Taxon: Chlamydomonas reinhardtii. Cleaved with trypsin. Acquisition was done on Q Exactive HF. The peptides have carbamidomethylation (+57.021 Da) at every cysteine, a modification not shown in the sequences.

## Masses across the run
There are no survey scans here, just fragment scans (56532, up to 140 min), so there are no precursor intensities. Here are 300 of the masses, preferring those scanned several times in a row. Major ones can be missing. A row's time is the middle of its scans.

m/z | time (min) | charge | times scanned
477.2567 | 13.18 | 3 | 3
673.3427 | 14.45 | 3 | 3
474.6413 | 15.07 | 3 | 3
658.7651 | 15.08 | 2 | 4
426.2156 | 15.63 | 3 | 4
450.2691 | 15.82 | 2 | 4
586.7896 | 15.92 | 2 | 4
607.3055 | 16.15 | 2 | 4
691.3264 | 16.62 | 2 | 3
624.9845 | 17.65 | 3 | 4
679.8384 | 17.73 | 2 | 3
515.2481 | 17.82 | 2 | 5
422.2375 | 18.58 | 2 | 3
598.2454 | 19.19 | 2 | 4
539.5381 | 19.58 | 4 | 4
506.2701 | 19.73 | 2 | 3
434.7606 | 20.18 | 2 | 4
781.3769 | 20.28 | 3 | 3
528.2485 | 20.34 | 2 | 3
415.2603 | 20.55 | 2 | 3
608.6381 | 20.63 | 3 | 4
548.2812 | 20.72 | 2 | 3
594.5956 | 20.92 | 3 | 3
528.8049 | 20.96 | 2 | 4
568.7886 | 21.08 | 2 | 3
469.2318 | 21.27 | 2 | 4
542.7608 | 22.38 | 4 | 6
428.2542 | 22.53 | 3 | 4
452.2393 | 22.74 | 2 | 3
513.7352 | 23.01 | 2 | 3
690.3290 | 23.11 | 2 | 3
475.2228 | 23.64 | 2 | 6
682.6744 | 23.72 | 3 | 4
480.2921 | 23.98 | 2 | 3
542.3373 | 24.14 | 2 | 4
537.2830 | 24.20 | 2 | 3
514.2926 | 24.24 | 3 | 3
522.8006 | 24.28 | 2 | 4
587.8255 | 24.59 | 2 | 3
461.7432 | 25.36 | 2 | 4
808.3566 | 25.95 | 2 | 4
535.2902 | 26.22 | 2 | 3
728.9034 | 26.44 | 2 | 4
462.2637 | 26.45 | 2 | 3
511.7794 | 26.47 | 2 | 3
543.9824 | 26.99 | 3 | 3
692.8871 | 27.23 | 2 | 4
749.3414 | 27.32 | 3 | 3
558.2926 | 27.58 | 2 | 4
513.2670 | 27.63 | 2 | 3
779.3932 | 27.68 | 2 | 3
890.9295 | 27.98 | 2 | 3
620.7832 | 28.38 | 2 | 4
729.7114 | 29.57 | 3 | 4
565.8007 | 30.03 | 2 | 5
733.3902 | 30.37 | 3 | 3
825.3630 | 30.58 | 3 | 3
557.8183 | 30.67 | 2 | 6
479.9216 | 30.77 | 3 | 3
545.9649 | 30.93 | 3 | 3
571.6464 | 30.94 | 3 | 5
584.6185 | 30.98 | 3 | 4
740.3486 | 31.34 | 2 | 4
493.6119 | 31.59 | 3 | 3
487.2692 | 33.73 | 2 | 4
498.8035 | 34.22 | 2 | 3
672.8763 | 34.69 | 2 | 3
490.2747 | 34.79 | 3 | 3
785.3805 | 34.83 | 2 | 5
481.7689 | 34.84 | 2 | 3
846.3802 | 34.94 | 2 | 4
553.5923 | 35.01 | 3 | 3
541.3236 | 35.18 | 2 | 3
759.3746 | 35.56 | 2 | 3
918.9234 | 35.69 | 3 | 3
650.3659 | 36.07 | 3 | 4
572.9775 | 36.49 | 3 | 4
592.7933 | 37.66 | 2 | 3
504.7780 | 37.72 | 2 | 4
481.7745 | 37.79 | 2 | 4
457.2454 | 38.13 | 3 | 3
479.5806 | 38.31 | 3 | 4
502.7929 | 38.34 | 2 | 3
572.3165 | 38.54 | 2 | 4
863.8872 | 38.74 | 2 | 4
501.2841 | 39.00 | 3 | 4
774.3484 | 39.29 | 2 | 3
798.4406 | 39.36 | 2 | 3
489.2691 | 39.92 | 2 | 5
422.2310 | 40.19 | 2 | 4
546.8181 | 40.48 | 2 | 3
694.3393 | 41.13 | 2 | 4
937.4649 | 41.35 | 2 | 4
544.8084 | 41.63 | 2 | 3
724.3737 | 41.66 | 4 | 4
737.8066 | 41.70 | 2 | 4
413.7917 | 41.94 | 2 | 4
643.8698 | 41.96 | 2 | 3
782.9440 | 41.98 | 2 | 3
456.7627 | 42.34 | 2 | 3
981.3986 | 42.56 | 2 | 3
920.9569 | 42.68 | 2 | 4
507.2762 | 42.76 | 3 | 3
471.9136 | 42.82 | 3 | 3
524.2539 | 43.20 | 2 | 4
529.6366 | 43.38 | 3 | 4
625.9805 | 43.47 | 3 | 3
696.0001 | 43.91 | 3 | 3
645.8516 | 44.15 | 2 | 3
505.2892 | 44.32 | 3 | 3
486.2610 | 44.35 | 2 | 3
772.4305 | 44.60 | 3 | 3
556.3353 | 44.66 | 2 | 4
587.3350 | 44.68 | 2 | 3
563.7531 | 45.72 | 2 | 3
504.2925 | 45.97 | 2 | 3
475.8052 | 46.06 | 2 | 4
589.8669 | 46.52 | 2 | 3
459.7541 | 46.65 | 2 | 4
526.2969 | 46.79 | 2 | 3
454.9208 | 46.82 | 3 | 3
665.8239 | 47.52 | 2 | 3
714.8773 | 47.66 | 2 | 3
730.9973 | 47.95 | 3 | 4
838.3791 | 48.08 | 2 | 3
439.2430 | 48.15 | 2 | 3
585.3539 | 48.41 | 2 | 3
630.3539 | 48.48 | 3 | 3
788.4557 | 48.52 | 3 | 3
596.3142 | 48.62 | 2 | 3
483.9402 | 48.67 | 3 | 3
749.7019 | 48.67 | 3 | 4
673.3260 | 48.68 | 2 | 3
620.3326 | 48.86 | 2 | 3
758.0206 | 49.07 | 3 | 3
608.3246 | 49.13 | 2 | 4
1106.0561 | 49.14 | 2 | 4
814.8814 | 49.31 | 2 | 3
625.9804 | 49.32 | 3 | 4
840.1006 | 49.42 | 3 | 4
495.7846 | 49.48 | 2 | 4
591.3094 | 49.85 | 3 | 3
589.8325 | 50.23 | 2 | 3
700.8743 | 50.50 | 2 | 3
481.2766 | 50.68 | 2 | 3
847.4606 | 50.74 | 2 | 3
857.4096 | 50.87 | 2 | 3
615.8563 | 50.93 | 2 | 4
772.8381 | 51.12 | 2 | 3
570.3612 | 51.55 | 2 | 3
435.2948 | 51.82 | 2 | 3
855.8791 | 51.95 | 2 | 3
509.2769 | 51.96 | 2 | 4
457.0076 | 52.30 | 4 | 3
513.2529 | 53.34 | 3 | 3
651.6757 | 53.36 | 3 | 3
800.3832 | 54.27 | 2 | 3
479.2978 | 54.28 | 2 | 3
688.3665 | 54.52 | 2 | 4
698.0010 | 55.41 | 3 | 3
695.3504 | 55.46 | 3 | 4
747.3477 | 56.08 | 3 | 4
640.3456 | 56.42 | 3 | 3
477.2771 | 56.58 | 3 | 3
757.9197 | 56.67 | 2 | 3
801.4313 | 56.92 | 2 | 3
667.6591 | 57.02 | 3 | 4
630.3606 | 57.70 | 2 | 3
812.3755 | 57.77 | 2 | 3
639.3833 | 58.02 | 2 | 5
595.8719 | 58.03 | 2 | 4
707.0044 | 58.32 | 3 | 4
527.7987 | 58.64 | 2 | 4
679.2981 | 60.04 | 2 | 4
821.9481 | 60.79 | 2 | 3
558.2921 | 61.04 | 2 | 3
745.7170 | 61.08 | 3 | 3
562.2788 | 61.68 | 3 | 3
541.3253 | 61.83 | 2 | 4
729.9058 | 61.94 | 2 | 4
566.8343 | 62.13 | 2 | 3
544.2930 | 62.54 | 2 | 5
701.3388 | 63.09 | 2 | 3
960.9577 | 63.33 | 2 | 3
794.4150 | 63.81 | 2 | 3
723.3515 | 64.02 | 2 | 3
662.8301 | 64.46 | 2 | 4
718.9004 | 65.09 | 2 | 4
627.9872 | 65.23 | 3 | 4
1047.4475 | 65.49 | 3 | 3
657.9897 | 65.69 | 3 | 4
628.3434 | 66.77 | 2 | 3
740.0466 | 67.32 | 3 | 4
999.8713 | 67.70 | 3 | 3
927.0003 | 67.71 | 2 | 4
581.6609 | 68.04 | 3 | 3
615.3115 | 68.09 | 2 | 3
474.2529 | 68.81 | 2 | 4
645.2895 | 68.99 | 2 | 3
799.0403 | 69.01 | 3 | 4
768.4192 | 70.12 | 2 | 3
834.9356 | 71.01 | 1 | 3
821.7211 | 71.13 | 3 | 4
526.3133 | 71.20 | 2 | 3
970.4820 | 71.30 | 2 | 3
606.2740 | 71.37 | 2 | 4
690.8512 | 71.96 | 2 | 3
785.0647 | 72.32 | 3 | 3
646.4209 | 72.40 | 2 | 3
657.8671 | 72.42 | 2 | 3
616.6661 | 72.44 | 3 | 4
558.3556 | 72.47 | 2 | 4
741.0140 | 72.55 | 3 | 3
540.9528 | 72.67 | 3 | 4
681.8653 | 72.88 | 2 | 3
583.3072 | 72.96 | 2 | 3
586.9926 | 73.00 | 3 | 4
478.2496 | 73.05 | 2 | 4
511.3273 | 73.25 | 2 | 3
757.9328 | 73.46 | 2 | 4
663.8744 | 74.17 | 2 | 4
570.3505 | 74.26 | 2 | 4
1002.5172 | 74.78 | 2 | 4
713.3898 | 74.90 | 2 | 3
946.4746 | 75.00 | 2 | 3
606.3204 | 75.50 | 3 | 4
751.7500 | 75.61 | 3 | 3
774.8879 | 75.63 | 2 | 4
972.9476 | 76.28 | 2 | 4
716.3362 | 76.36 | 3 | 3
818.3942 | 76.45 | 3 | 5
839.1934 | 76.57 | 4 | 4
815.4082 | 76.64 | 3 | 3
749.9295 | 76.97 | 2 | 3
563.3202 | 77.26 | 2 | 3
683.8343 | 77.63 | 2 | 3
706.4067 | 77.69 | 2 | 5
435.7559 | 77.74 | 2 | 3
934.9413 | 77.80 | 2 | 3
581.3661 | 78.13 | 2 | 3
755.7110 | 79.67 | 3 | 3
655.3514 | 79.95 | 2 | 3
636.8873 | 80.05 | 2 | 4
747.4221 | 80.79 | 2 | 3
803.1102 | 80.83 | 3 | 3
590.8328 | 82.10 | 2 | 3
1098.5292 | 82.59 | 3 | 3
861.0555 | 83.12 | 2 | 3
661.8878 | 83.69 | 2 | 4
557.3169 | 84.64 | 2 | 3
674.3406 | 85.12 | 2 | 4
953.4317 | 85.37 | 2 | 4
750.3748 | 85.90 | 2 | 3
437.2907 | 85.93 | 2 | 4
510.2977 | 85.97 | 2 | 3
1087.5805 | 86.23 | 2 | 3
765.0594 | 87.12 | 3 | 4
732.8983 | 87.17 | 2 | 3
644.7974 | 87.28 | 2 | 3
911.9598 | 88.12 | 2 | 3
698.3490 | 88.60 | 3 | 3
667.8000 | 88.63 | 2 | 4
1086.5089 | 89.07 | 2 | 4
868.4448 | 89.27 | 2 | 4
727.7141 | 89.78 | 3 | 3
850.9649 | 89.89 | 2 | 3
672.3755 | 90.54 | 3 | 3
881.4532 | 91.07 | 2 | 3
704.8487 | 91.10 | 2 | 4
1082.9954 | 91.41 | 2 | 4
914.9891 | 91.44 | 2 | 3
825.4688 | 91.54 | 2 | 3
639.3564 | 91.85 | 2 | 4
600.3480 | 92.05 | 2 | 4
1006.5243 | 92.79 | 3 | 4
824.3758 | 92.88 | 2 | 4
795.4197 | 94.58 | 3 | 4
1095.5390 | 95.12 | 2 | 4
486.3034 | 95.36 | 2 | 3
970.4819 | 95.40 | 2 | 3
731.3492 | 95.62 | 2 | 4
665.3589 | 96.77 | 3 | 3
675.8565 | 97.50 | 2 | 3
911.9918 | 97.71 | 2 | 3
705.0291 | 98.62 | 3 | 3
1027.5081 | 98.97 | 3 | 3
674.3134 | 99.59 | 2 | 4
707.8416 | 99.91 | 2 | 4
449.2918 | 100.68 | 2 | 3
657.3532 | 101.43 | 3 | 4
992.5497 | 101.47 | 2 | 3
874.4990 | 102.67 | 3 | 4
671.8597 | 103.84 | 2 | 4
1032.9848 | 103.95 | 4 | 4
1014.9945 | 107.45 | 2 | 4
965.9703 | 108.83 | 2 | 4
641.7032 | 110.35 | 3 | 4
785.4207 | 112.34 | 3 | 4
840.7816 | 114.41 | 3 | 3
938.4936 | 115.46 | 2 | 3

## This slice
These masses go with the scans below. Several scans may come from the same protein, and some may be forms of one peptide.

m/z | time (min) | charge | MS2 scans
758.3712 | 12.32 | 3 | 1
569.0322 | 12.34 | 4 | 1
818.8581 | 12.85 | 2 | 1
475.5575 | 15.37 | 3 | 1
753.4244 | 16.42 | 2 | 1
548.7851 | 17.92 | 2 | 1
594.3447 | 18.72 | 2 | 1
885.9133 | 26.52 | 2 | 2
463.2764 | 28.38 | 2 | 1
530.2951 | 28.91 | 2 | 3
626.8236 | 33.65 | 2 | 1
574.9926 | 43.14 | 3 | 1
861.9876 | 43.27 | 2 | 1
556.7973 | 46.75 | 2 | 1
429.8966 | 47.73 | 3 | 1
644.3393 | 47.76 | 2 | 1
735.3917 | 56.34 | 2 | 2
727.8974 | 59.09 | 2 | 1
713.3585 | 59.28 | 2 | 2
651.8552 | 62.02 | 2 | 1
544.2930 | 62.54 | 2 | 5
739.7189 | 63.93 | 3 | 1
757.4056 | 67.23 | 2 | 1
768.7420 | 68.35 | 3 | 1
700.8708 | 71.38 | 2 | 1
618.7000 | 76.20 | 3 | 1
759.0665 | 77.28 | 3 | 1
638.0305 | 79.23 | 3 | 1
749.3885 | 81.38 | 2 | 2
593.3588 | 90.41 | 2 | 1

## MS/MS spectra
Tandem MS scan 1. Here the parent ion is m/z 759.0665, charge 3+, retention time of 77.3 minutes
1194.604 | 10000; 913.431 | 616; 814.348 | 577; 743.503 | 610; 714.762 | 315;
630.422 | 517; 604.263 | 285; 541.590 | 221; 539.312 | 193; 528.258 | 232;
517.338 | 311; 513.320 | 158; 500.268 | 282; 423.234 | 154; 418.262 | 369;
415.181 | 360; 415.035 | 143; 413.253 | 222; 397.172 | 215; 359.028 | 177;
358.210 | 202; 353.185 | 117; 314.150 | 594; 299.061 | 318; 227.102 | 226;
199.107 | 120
Match: AGGVGVIPTDTLPAIVCDLHNR
Assignment confidence: low, 60%
Not ruled out: anything else [low, 40%]
Matched peaks:
1194.604  y10
913.431  y7
814.348  y6
415.181  int(PTDT)
539.312  y4
423.234  b6-H2O
199.107  int(PT)

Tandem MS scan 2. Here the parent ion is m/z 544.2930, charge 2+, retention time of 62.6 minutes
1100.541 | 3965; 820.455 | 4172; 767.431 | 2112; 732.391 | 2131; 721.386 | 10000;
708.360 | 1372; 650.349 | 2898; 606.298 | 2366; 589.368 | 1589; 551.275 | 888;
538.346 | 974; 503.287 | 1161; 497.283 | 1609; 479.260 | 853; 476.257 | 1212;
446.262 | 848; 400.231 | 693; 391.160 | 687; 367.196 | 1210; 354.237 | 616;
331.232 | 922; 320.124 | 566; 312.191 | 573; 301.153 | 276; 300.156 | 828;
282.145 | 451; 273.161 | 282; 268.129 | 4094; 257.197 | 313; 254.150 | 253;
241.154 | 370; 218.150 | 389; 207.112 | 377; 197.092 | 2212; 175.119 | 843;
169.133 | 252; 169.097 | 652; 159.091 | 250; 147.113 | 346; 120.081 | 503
Match: [Formyl]-PAAVAFGDIAK
Assignment confidence: high, 90%
Matched peaks:
721.386  y7
820.455  y8
268.129  b3
650.349  y6
197.092  b2
367.196  b4
503.287  y5
331.232  y3
446.262  y4
300.156  int(DIA)
391.160  int(AFGD)
169.097  a2
320.124  int(FGD)
120.081  imm(F)
218.150  y2
147.113  y1

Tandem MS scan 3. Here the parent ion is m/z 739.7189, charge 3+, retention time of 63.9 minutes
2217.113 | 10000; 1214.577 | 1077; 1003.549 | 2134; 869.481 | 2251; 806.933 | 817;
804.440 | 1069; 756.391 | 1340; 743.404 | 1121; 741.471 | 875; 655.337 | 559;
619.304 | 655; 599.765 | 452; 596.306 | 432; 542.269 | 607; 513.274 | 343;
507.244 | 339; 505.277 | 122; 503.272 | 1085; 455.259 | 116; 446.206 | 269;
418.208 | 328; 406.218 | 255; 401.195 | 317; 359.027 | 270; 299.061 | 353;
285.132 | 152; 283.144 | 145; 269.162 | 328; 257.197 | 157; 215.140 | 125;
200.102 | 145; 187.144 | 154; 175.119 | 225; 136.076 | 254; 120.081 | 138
Match: LTPANYIGNAAQQATSLPHHL
Assignment confidence: high, 90%
Matched peaks:
1003.549  y9
756.391  b7-NH3
503.272  y4
804.440  y7
269.162  y2
446.206  int(PANY)
406.218  y3
136.076  imm(Y)
187.144  a2
283.144  int(PAN)
215.140  b2

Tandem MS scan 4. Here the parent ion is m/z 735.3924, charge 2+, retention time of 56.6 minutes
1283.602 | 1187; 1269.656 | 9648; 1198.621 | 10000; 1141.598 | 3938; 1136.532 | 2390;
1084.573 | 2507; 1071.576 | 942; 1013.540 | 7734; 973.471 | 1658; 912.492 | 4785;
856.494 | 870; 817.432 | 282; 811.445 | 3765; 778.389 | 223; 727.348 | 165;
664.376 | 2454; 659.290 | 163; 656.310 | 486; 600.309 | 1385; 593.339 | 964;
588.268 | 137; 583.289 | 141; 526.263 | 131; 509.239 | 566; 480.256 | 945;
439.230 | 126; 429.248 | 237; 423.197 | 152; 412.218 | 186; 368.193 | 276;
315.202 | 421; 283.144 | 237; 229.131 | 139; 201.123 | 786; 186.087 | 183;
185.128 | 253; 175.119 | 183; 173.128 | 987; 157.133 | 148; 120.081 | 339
Match: SLAGGATTFALAYAR
Assignment confidence: very high, 99%
Matched peaks:
1198.621  y12
1269.656  y13
1013.540  y9
912.492  y8
1141.598  y11
811.445  y7
1084.573  y10
664.376  y6
173.128  a2
593.339  y5
480.256  y4
201.123  b2
120.081  imm(F)
368.193  b5-H2O
185.128  int(LA)
175.119  y1
186.087  int(AGG)
157.133  int(LA-CO)
229.131  y2-NH3
439.230  b6-H2O

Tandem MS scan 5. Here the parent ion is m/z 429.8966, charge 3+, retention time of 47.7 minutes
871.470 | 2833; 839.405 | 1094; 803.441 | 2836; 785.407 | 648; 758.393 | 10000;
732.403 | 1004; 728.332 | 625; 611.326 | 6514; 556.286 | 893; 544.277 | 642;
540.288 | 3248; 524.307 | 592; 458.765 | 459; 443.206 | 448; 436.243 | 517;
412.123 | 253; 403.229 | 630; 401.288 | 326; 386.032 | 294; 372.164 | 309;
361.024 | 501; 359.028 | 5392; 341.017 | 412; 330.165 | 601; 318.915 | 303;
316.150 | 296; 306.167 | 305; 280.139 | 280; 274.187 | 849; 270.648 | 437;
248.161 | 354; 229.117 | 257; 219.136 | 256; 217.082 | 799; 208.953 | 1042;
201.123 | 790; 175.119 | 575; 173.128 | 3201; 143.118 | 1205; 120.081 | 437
Match: SITDLFAHEVR
Assignment confidence: very high, 99%
Matched peaks:
758.393  y6
611.326  y5
540.288  y4
173.128  a2
871.470  y7
274.187  y2
217.082  int(TD)
201.123  b2
544.277  y9 2+
403.229  y3
330.165  int(ITD)
175.119  y1
436.243  y7 2+
120.081  imm(F)
270.648  y4 2+
306.167  y5 2+
229.117  int(DL)

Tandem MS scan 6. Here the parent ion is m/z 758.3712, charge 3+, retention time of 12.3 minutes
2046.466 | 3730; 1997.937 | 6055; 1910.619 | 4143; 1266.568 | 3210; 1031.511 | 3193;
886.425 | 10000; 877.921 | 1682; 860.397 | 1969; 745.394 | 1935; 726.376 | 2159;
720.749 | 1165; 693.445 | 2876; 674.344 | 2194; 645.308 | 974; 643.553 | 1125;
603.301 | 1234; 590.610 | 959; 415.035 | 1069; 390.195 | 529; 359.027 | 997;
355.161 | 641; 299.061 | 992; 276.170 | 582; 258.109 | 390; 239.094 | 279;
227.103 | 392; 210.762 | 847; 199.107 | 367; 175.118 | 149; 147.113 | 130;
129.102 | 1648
Match: FKPEPEQEKESQAAAAAAGGEK
Assignment confidence: high, 90%
Matched peaks:
886.425  y18 2+
1997.937  b20
1031.511  y12
674.344  y8
745.394  y9
877.921  y18-NH3 2+
129.102  y1-H2O
603.301  y7
355.161  int(PEQ)
276.170  b2
390.195  y4
227.103  int(PE)
258.109  int(EQ)
199.107  int(PE-CO)
147.113  y1

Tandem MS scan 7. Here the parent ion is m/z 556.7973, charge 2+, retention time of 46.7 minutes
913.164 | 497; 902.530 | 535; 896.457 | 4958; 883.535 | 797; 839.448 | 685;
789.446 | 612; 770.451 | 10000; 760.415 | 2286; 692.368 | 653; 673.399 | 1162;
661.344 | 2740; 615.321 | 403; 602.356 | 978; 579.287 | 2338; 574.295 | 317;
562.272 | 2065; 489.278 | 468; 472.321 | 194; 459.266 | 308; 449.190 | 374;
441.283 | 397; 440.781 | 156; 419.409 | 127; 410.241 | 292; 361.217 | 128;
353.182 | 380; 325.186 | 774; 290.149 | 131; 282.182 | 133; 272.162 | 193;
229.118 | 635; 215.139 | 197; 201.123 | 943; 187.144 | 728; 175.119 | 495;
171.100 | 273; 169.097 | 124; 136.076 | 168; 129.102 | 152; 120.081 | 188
Match: [Gln->pyro-Glu]-QAGLVVLCNR
Assignment confidence: very high, 99%
Matched peaks:
661.344  y5
760.415  y6
562.272  y4
325.186  a4
175.119  y1
353.182  b4
449.190  y3
Likely also present: TLGFLPGYSR/2 at m/z 555.80, with b2 215.139, b3 272.162, y5 579.287, y6 692.368, y8 896.457

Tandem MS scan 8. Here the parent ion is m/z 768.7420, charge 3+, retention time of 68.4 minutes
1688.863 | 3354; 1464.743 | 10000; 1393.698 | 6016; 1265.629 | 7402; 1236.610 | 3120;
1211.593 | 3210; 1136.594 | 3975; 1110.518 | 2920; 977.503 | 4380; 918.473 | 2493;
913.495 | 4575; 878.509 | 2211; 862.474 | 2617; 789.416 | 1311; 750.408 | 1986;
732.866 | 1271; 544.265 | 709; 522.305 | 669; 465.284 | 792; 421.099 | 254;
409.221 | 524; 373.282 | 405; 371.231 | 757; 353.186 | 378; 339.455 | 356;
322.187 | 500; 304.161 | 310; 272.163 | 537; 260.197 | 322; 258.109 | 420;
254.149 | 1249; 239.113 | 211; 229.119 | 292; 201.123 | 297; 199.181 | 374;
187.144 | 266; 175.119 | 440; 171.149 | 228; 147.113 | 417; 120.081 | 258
Match: ASIVVEQLAQEEEKEVIYAR
Assignment confidence: very high, 99%
Matched peaks:
1464.743  y12
1265.629  y10
1393.698  y11
1136.594  y9
1688.863  y14-NH3
878.509  y7
750.408  y6
789.416  y13 2+
732.866  y12 2+
254.149  b3-H2O
371.231  b4
522.305  y4
272.163  b3
409.221  y3
175.119  y1
258.109  int(EQ)
201.123  int(SI)
229.119  int(VE)

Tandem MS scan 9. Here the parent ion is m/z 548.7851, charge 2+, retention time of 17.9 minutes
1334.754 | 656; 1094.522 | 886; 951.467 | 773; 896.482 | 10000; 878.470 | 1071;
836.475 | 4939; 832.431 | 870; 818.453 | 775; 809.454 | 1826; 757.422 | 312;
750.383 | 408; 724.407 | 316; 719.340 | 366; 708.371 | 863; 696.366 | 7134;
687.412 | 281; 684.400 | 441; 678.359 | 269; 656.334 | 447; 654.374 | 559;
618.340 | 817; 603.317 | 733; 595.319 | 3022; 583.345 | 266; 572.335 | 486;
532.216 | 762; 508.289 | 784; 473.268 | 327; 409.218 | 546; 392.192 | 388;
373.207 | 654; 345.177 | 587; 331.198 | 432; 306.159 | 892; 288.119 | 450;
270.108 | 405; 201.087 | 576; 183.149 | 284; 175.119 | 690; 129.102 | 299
Match: AESLTSVYAR
Assignment confidence: very high, 99%
Matched peaks:
896.482  y8
696.366  y6
595.319  y5
809.454  y7
878.470  y8-H2O
508.289  y4
175.119  y1
201.087  b2
409.218  y3
288.119  b3
270.108  b3-H2O
392.192  y3-NH3
678.359  y6-H2O

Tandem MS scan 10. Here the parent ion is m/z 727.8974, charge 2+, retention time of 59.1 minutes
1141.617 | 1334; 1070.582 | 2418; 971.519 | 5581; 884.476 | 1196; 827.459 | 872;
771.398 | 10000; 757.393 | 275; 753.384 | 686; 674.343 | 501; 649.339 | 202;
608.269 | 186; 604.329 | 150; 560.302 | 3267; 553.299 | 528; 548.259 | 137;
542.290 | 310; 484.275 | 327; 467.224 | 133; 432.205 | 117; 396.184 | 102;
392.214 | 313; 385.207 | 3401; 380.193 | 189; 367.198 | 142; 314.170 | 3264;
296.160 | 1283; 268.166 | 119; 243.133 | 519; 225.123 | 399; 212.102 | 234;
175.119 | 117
Match: [Formyl]-LTAAVSLPNPASSAK
Assignment confidence: high, 85%
Not ruled out: anything else [very low, 15%]
Matched peaks:
771.398  y8
971.519  y10
385.207  b4
560.302  y6
314.170  b3
1070.582  y11
1141.617  y12
296.160  b3-H2O
884.476  y9
753.384  y8-H2O
553.299  b6-H2O
243.133  b2
674.343  y7
225.123  b2-H2O
484.275  b5
392.214  y4
542.290  y6-H2O
212.102  int(PN)
380.193  int(PNPA)
367.198  b4-H2O
467.224  int(PNPAS)

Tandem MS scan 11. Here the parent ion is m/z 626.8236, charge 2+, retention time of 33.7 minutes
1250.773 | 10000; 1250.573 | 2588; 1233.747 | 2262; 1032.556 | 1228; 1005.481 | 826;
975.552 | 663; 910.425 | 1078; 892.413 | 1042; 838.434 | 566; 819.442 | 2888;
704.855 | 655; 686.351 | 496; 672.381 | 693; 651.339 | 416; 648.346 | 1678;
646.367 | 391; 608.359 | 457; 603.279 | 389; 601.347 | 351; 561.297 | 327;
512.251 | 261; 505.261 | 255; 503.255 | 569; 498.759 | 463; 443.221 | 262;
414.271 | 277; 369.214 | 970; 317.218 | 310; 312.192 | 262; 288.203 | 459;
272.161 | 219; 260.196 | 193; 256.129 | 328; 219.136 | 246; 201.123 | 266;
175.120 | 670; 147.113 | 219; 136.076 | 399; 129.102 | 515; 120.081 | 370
Match: GYGGVFAQANLR
Assignment confidence: very high, 99%
Matched peaks:
819.442  y7
1032.556  y10
672.381  y6
175.120  y1
975.552  y9
288.203  y2
136.076  imm(Y)
120.081  imm(F)
601.347  y5

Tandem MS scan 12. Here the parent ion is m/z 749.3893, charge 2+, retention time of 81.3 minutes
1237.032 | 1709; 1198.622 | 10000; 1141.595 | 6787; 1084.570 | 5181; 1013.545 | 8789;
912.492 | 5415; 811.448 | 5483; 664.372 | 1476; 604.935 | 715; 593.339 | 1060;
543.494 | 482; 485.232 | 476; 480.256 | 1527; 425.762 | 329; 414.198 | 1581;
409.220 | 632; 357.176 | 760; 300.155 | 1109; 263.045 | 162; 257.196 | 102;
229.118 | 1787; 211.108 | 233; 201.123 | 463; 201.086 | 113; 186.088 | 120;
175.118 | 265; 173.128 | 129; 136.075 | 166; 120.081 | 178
Relative to scan 4, this peptide measures about 27.99 Da heavier. The peaks in common include that scan's y5, y6, y7, y8, y9, y10, y11 and y12. Moved by the same mass: scan 4's b2 to 229.118.
Match: [Formyl]-SLAGGATTFALAYAR
Assignment confidence: high, 90%
Matched peaks:
1198.622  y12
1013.545  y9
1141.595  y11
811.448  y7
912.492  y8
1084.570  y10
229.118  b2
414.198  b5
480.256  y4
664.372  y6
300.155  b3
593.339  y5
357.176  b4
409.220  y3
485.232  b6
201.123  a2
175.118  y1
211.108  b2-H2O
120.081  imm(F)
136.075  imm(Y)
186.088  int(AGG)

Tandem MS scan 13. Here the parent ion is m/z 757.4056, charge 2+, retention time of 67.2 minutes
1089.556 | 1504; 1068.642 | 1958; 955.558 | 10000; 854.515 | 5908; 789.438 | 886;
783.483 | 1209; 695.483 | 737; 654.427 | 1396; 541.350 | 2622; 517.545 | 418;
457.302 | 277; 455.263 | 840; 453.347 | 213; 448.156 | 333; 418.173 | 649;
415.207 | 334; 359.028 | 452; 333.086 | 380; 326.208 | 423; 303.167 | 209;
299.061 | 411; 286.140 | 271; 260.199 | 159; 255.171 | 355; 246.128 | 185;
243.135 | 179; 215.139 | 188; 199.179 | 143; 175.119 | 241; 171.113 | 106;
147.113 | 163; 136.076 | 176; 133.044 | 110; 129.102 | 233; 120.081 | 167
Match: LGDCLTAELPGVLR
Assignment confidence: very high, 99%
Matched peaks:
955.558  y9
854.515  y8
541.350  y5
1068.642  y10
654.427  y6
783.483  y7
333.086  int(GDC)
286.140  b3
175.119  y1
215.139  int(LT)
243.135  int(EL)
133.044  imm(C(cam))
171.113  b2

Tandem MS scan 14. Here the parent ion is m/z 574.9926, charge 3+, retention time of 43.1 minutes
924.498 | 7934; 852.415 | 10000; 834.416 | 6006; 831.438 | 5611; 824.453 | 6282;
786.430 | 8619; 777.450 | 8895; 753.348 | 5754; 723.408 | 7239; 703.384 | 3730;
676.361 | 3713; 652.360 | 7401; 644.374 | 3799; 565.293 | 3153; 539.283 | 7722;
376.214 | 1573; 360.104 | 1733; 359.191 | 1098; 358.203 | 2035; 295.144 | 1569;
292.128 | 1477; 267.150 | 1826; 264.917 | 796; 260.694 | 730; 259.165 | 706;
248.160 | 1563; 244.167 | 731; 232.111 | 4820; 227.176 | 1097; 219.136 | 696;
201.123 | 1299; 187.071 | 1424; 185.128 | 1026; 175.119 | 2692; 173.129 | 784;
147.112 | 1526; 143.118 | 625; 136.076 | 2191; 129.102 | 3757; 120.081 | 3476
Match: LKLESSGALTALYQTK
Assignment confidence: very high, 99%
Matched peaks:
786.430  b8
539.283  y4
652.360  y5
723.408  y6
824.453  y7
129.102  y1-H2O
136.076  imm(Y)
358.203  b7 2+
376.214  y3
248.160  y2
147.112  y1
359.191  y3-NH3

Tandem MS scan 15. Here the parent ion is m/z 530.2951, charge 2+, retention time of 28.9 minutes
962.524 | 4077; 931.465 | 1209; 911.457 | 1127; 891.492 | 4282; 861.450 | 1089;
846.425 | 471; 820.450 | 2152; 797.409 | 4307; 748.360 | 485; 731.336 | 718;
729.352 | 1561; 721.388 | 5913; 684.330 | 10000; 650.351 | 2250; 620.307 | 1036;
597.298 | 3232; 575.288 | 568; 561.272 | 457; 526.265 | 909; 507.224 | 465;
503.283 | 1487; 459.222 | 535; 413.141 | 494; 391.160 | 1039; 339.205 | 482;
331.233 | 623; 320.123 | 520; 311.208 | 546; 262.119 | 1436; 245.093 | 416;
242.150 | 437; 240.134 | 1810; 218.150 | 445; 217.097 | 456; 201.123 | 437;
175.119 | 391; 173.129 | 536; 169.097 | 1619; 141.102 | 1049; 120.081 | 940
Compared with scan 2, the neutral mass is about 28.00 Da lighter. Recurring here: that scan's y2, y3, y5, y6, y7 and y8. Moved by the same mass: scan 2's b2 to 169.097, b3 to 240.134, b4 to 339.205.
Match: PAAVAFGDIAK
Assignment confidence: very high, 99%
Matched peaks:
721.388  y7
891.492  y9
962.524  y10
650.351  y6
820.450  y8
240.134  b3
169.097  b2
729.352  b8
503.283  y5
141.102  a2
391.160  int(AFGD)
120.081  imm(F)
331.233  y3
311.208  a4
320.123  int(FGD)
339.205  b4
218.150  y2
201.123  y2-NH3
242.150  int(AAV)

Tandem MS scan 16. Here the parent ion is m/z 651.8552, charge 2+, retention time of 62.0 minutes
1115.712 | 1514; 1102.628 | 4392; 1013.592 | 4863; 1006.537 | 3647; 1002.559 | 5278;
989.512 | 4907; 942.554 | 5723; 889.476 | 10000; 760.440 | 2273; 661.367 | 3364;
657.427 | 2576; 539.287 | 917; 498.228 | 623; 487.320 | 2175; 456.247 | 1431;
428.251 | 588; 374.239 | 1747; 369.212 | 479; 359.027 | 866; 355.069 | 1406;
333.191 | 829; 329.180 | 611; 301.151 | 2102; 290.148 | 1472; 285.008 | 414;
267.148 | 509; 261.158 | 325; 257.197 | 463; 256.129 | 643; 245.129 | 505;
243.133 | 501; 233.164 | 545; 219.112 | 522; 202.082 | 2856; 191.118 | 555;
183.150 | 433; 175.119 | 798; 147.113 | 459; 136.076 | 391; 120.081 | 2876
Match: SNVLEVSQLWK
Assignment confidence: very high, 99%
Matched peaks:
889.476  y7
1002.559  y8
661.367  y5
202.082  b2
760.440  y6
301.151  b3
456.247  int(NVLE)
333.191  y2
329.180  int(SQL)
428.251  int(VSQL)
147.113  y1
Likely also present: AAFAGDIVAIGGLK/2 at m/z 651.88, with b3 290.148, y4 374.239, y5 487.320, y7 657.427, y11 1013.592

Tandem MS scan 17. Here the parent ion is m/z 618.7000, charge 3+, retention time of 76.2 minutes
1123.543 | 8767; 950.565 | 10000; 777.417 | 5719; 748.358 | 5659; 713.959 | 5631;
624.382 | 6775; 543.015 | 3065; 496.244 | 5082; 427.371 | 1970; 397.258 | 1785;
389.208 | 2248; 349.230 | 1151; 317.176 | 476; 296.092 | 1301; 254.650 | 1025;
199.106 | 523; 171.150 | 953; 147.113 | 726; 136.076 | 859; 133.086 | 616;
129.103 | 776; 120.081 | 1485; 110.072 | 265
Match: VVPPEATPLAAALVQHLK
Assignment confidence: low, 60%
Not ruled out: anything else [low, 40%]
Matched peaks:
950.565  y9
624.382  y5
496.244  int(PPEAT)
397.258  y3
254.650  y4-NH3 2+
171.150  a2
129.103  y1-H2O
147.113  y1
110.072  imm(H)

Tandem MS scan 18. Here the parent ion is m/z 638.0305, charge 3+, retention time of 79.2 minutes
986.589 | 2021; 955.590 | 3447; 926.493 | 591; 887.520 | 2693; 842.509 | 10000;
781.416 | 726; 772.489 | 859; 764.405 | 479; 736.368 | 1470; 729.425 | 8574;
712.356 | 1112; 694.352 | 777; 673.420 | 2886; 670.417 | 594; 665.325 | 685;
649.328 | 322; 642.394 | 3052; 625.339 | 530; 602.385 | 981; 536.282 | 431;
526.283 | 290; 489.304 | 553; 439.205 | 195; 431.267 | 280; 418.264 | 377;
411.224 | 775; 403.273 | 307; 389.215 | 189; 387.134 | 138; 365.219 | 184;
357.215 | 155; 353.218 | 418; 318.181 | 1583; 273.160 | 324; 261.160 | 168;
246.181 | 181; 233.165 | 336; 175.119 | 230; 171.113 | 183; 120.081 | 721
Match: STVGLNASPVVDVALATAVK
Assignment confidence: high, 90%
Matched peaks:
673.420  y7
887.520  y9
986.589  y10
712.356  b8-H2O
602.385  y6
772.489  y8
411.224  int(PVVD)
926.493  b10
489.304  y5
418.264  y4
246.181  y2
357.215  int(ALAT)
Likely also present: GLFIISPTGVLR/2 at m/z 636.89, with b2 171.113, y1 175.119, b3 318.181, b4 431.267, y6 642.394, y7 729.425, y8 842.509, y9 955.590

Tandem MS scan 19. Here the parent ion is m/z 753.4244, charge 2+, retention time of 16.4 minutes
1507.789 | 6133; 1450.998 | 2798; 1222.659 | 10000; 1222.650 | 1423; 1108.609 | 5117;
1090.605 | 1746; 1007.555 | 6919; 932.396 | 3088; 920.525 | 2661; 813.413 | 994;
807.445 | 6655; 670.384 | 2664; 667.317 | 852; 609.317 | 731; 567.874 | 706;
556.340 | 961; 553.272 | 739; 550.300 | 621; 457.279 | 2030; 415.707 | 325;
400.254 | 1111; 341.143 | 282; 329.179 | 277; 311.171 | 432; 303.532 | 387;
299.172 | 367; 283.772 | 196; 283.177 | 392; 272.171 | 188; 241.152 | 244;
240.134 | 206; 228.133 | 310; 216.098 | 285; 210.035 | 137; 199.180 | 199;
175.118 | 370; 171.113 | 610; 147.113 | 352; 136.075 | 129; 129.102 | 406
Match: VAINTSIHNVGPGVK
Assignment confidence: very high, 99%
Matched peaks:
1007.555  y10
807.445  y8
1108.609  y11
670.384  y7
920.525  y9
457.279  y5
1090.605  y11-H2O
1222.650  y12
400.254  y4
556.340  y6
171.113  b2
311.171  int(VGPG)
129.102  y1-H2O
299.172  int(AIN)
147.113  y1
228.133  int(IN)
216.098  int(NT)
329.179  int(INT)

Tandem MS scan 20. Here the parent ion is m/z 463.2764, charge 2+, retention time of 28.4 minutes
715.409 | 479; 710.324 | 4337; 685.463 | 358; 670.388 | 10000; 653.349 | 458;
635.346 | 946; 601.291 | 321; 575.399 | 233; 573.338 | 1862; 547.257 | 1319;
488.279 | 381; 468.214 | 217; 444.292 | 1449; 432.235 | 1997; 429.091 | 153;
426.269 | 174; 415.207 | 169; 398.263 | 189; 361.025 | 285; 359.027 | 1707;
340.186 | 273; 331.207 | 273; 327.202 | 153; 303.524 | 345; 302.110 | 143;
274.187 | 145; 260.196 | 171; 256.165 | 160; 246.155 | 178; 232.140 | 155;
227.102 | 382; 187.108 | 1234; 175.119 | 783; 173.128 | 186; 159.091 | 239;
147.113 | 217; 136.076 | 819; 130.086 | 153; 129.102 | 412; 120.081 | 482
Match: AALPELVGR
Assignment confidence: very high, 99%
Matched peaks:
670.388  y6
573.338  y5
444.292  y4
175.119  y1
227.102  int(PE)
340.186  int(LPE)
331.207  y3
256.165  b3
232.140  y2

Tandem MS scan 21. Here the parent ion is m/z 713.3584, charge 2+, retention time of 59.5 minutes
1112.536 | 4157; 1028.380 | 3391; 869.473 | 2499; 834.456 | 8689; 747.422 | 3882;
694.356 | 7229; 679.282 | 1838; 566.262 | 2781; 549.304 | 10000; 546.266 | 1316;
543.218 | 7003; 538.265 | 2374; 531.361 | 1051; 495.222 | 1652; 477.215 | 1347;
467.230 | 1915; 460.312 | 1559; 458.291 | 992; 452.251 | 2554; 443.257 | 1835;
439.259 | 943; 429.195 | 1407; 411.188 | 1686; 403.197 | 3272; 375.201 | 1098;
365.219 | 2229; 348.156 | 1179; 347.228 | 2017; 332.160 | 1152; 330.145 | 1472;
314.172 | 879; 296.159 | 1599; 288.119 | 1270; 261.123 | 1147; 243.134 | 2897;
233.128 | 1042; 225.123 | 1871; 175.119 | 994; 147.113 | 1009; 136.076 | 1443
Match: [Formyl]-LTADYSSEALSIK
Assignment confidence: high, 85%
Not ruled out: anything else [very low, 15%]
Matched peaks:
834.456  y8
1112.536  y10
747.422  y7
243.134  b2
347.228  y3
225.123  b2-H2O
679.282  b6
411.188  b4-H2O
296.159  b3-H2O
460.312  y4
136.076  imm(Y)
429.195  b4
288.119  int(TAD)
147.113  y1
314.172  b3

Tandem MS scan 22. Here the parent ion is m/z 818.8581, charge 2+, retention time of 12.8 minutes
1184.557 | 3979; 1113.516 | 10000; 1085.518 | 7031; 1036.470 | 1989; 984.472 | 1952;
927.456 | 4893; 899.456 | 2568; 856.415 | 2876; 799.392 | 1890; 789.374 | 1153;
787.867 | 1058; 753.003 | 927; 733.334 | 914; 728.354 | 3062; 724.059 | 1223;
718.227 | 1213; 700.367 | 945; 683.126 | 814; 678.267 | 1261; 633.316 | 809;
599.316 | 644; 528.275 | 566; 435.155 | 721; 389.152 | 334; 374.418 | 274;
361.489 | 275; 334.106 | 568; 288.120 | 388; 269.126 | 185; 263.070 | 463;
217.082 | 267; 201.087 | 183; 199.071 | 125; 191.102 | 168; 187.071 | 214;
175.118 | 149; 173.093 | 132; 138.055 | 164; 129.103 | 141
Match: ERLEAEAGAGEAM[Oxidation]DTA
Assignment confidence: very high, 99%
Matched peaks:
1113.516  b11
1085.518  a11
927.456  b9
1184.557  b12
728.354  b6
856.415  b8
899.456  a9
984.472  b10
799.392  b7
435.155  y4-H2O
599.316  b5
334.106  int(AM[Oxidation]D)
528.275  b4
263.070  int(M[Oxidation]D)
288.120  y3-H2O
217.082  int(DT)
187.071  int(GE)
269.126  b2-NH3
201.087  int(EA)
191.102  y2
173.093  y2-H2O
199.071  int(DT-H2O)

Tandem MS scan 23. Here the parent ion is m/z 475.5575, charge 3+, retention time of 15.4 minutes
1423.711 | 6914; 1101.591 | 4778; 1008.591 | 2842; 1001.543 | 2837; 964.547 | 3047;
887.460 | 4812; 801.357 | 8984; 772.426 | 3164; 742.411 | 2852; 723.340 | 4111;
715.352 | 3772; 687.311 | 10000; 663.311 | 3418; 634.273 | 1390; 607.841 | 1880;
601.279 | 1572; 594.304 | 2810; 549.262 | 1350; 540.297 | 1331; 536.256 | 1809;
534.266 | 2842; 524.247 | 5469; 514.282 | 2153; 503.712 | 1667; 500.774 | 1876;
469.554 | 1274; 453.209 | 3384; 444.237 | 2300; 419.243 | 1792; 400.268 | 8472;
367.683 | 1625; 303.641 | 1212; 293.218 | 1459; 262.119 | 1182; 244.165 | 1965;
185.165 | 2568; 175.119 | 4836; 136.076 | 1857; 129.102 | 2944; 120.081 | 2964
Match: [Gln->pyro-Glu]-QEIDRHEDMLR
Assignment confidence: high, 90%
Matched peaks:
175.119  y1
663.311  y5
534.266  y4
536.256  y8 2+
419.243  y3
503.712  b8 2+
469.554  precursor-H2O 3+

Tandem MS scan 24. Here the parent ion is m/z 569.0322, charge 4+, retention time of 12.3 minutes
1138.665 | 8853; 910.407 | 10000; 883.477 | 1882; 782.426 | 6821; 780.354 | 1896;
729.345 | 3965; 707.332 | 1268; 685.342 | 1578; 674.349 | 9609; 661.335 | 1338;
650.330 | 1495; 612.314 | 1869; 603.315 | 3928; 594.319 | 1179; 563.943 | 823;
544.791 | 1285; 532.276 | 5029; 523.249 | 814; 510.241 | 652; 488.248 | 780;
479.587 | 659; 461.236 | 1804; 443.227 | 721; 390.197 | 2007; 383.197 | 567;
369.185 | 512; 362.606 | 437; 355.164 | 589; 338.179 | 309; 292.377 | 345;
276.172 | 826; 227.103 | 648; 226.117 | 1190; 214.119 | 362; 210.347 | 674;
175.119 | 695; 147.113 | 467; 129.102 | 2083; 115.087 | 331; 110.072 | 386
The same neutral mass as scan 6, in a different charge state and at about the same time. The peaks in common include scan 6's b2, y1, y4, y7 and y8.
Match: FKPEPEQEKESQAAAAAAGGEK
Assignment confidence: high, 90%
Matched peaks:
674.349  y8
532.276  y6
729.345  b12 2+
603.315  y7
129.102  y1-H2O
390.197  y4
461.236  y5
276.172  b2
443.227  y5-H2O
510.241  b13 3+
355.164  int(PEQ)
147.113  y1
214.119  int(AAA)

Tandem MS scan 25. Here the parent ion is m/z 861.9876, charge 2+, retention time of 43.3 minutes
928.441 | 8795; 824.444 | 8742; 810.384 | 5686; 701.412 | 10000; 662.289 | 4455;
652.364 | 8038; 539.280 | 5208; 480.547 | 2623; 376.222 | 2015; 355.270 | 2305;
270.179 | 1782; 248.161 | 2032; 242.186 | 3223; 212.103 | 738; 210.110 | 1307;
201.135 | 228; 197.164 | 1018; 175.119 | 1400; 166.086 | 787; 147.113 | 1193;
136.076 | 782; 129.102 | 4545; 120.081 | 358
Same neutral mass as scan 14, in a different charge state and at about the same time. The peaks in common include scan 14's y1, y2, y3, y4, y5 and y7.
Match: LKLESSGALTALYQTK
Assignment confidence: very high, 99%
Matched peaks:
824.444  y7
652.364  y5
539.280  y4
129.102  y1-H2O
242.186  b2
355.270  b3
248.161  y2
376.222  y3
147.113  y1
136.076  imm(Y)

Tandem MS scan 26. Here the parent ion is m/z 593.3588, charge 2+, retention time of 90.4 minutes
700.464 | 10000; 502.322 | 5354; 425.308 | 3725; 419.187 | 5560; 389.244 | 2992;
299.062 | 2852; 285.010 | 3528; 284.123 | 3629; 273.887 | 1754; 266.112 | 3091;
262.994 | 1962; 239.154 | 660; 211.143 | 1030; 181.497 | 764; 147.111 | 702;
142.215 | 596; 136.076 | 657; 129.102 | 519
Match: [Acetyl]-ASTAIVVILEK
Assignment confidence: high, 90%
Matched peaks:
700.464  y6
502.322  y4
284.123  b3-H2O
389.244  y3
147.111  y1
129.102  y1-H2O

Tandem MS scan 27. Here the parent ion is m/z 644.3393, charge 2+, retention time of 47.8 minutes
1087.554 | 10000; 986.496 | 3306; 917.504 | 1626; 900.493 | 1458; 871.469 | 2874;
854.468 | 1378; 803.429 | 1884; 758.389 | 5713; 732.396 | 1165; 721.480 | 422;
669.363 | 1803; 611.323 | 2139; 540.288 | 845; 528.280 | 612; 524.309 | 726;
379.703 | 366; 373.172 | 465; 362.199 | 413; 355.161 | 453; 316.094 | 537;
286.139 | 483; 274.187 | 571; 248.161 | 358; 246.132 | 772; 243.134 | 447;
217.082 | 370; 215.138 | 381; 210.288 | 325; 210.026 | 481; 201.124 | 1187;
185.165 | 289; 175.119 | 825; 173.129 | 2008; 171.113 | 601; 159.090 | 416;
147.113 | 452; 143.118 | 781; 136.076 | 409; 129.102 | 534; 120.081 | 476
Same neutral mass as scan 5, at another charge and at about the same time. The peaks in common include that scan's b2, y1, y2, y4, y5, y6 and y7.
Match: SITDLFAHEVR
Assignment confidence: very high, 99%
Matched peaks:
1087.554  y9
758.389  y6
986.496  y8
871.469  y7
611.323  y5
173.129  a2
854.468  y7-NH3
201.124  b2
540.288  y4
175.119  y1
274.187  y2
120.081  imm(F)
215.138  int(IT)
217.082  int(TD)
379.703  y6 2+

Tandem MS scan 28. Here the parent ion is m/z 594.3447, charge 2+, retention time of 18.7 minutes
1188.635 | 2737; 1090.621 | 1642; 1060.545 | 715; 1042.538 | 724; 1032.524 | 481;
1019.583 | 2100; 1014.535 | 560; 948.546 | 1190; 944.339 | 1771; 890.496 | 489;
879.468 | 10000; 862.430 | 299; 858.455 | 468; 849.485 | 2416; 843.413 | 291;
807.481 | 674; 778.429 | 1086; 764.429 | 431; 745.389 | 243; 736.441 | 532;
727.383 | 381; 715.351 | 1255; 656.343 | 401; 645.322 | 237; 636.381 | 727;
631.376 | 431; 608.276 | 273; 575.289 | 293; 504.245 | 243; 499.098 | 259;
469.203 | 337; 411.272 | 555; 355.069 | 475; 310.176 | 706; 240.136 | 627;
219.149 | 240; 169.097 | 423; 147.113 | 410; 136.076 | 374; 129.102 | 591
Compared with scan 15, the neutral mass is about 128.10 Da heavier. The peaks in common include scan 15's b2 and b3. Moved by the same mass: scan 15's y5 to 631.376 (y6 here), y7 to 849.485 (y8 here), y8 to 948.546 (y9 here), y9 to 1019.583 (y10 here), y10 to 1090.621 (y11 here).
Match: PAAVAFGDIAKK
Assignment confidence: very high, 99%
Matched peaks:
849.485  y8
1019.583  y10
1090.621  y11
948.546  y9
240.136  b3
129.102  y1-H2O
631.376  y6
169.097  b2
147.113  y1

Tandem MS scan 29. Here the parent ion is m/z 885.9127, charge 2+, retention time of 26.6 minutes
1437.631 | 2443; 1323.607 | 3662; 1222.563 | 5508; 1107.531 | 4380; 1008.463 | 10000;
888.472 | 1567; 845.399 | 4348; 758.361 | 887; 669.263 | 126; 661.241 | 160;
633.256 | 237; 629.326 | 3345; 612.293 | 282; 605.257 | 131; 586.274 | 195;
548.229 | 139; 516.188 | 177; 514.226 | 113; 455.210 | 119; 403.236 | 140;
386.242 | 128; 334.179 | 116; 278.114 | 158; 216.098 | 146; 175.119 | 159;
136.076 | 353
Match: IGYNTDVYSEPEVER
Assignment confidence: very high, 99%
Matched peaks:
1008.463  y8
1222.563  y10
1107.531  y9
845.399  y7
1323.607  y11
629.326  y5
1437.631  y12
758.361  y6
136.076  imm(Y)
612.293  y5-NH3
175.119  y1
278.114  int(YN)
216.098  int(NT)
403.236  y3
455.210  int(EPEV)
334.179  b3

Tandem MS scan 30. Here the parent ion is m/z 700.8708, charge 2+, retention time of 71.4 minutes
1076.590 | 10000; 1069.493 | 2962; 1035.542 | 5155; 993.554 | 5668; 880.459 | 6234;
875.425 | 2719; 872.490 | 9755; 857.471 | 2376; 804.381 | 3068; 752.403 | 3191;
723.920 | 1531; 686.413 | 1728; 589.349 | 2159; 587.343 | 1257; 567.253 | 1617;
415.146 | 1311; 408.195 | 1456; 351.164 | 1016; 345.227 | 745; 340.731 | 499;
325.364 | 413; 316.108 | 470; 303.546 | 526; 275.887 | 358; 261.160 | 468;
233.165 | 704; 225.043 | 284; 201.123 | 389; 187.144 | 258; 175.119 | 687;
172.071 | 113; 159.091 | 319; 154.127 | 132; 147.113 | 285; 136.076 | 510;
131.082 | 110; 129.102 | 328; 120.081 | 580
Match: FIM[Oxidation]IQYPFVAR
Assignment confidence: very high, 99%
Matched peaks:
1076.590  y9-CH4SO
880.459  y7
993.554  y8
752.403  y6
589.349  y5
408.195  b3
345.227  y3
233.165  a2
175.119  y1
120.081  imm(F)
136.076  imm(Y)
261.160  b2

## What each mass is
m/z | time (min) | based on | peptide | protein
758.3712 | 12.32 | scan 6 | FKPEPEQEKESQAAAAAAGGEK | Uncharacterized protein (A0A2K3DQA0)
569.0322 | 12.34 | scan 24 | FKPEPEQEKESQAAAAAAGGEK | Uncharacterized protein (A0A2K3DQA0)
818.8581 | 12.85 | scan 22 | ERLEAEAGAGEAM[Oxidation]DTA | TATA-binding protein interacting (TIP20) domain-containing protein (A0A2K3DXH4)
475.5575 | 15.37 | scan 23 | [Gln->pyro-Glu]-QEIDRHEDMLR | TATA-binding protein interacting (TIP20) domain-containing protein (A0A2K3DXH4)
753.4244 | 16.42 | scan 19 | VAINTSIHNVGPGVK | Uncharacterized protein (A8HPF4)
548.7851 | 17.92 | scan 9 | AESLTSVYAR | Fanciful K+ uptake-b family transporter (A0A2K3E0K3)
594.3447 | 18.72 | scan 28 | PAAVAFGDIAKK | Uncharacterized protein (A8HPF4)
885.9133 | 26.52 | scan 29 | IGYNTDVYSEPEVER | 3-isopropylmalate dehydrogenase (A8I7N8)
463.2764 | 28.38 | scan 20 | AALPELVGR | TATA-binding protein interacting (TIP20) domain-containing protein (A0A2K3DXH4)
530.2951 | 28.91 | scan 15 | PAAVAFGDIAK | Uncharacterized protein (A8HPF4)
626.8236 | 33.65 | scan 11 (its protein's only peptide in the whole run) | GYGGVFAQANLR | Prolyl endopeptidase (A0A2K3D6V6) (rests on one peptide)
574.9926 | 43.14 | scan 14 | LKLESSGALTALYQTK | Uncharacterized protein (A8HPF4)
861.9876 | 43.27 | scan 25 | LKLESSGALTALYQTK | Uncharacterized protein (A8HPF4)
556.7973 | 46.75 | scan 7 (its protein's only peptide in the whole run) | [Gln->pyro-Glu]-QAGLVVLCNR | Uncharacterized protein (A0A2K3E8J0) (rests on one peptide)
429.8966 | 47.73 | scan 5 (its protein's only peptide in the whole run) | SITDLFAHEVR | Uncharacterized protein (A8ISV8) (rests on one peptide)
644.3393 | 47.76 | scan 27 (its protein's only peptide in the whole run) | SITDLFAHEVR | Uncharacterized protein (A8ISV8) (rests on one peptide)
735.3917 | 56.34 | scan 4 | SLAGGATTFALAYAR | Uncharacterized protein (A8HPF4)
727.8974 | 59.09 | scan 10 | [Formyl]-LTAAVSLPNPASSAK | Uncharacterized protein (A8HPF4)
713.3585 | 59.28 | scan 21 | [Formyl]-LTADYSSEALSIK | Uncharacterized protein (A8HPF4)
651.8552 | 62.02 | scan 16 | SNVLEVSQLWK | 3-isopropylmalate dehydrogenase (A8I7N8)
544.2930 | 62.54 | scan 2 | [Formyl]-PAAVAFGDIAK | Uncharacterized protein (A8HPF4)
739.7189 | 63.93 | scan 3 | LTPANYIGNAAQQATSLPHHL | Adenylosuccinate lyase (A0A2K3CZ88)
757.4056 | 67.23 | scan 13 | LGDCLTAELPGVLR | TATA-binding protein interacting (TIP20) domain-containing protein (A0A2K3DXH4)
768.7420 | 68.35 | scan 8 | ASIVVEQLAQEEEKEVIYAR | Uncharacterized protein (A0A2K3DQA0)
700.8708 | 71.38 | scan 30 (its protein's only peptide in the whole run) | FIM[Oxidation]IQYPFVAR | Protein TIC 20 (A0A2K3DUK4) (rests on one peptide)
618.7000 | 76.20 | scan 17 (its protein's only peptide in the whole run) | VVPPEATPLAAALVQHLK (uncertain) | tRNA (adenine(58)-N(1))-methyltransferase non-catalytic subunit TRM6 (A0A2K3D6S5), if the peptide is right (rests on one peptide)
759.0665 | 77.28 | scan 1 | AGGVGVIPTDTLPAIVCDLHNR (uncertain) | Threonylcarbamoyl-AMP synthase (A8HPK7), if the peptide is right
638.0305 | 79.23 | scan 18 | STVGLNASPVVDVALATAVK | Uncharacterized protein (A8HPF4)
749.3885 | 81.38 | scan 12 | [Formyl]-SLAGGATTFALAYAR | Uncharacterized protein (A8HPF4)
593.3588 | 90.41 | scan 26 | [Acetyl]-ASTAIVVILEK | TATA-binding protein interacting (TIP20) domain-containing protein (A0A2K3DXH4)

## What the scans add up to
- Scans 2, 4, 10, 12, 14, 15, 18, 19, 21, 25 and 28: 8 peptides of Uncharacterized protein (CHLRE_01g013700v5, A8HPF4). These scans cover residues 2-13, 83-145, 210-224 and 234-249 of its 280 residues.
- Scans 6, 8 and 24: 2 peptides of Uncharacterized protein (CHLRE_06g291550v5, A0A2K3DQA0). These scans cover residues 73-92 and 202-223 of its 252 residues.
- Scans 13, 20, 22, 23 and 26: 5 peptides of TATA-binding protein interacting (TIP20) domain-containing protein (CHLRE_03g177053v5, A0A2K3DXH4). These scans cover residues 2-12, 406-414, 652-665, 1273-1283 and 1328-1343 of its 1343 residues.
- Scans 16 and 29: 2 peptides of 3-isopropylmalate dehydrogenase (CHLRE_07g325400v5, A8I7N8). These scans cover residues 197-211 and 233-243 of its 400 residues.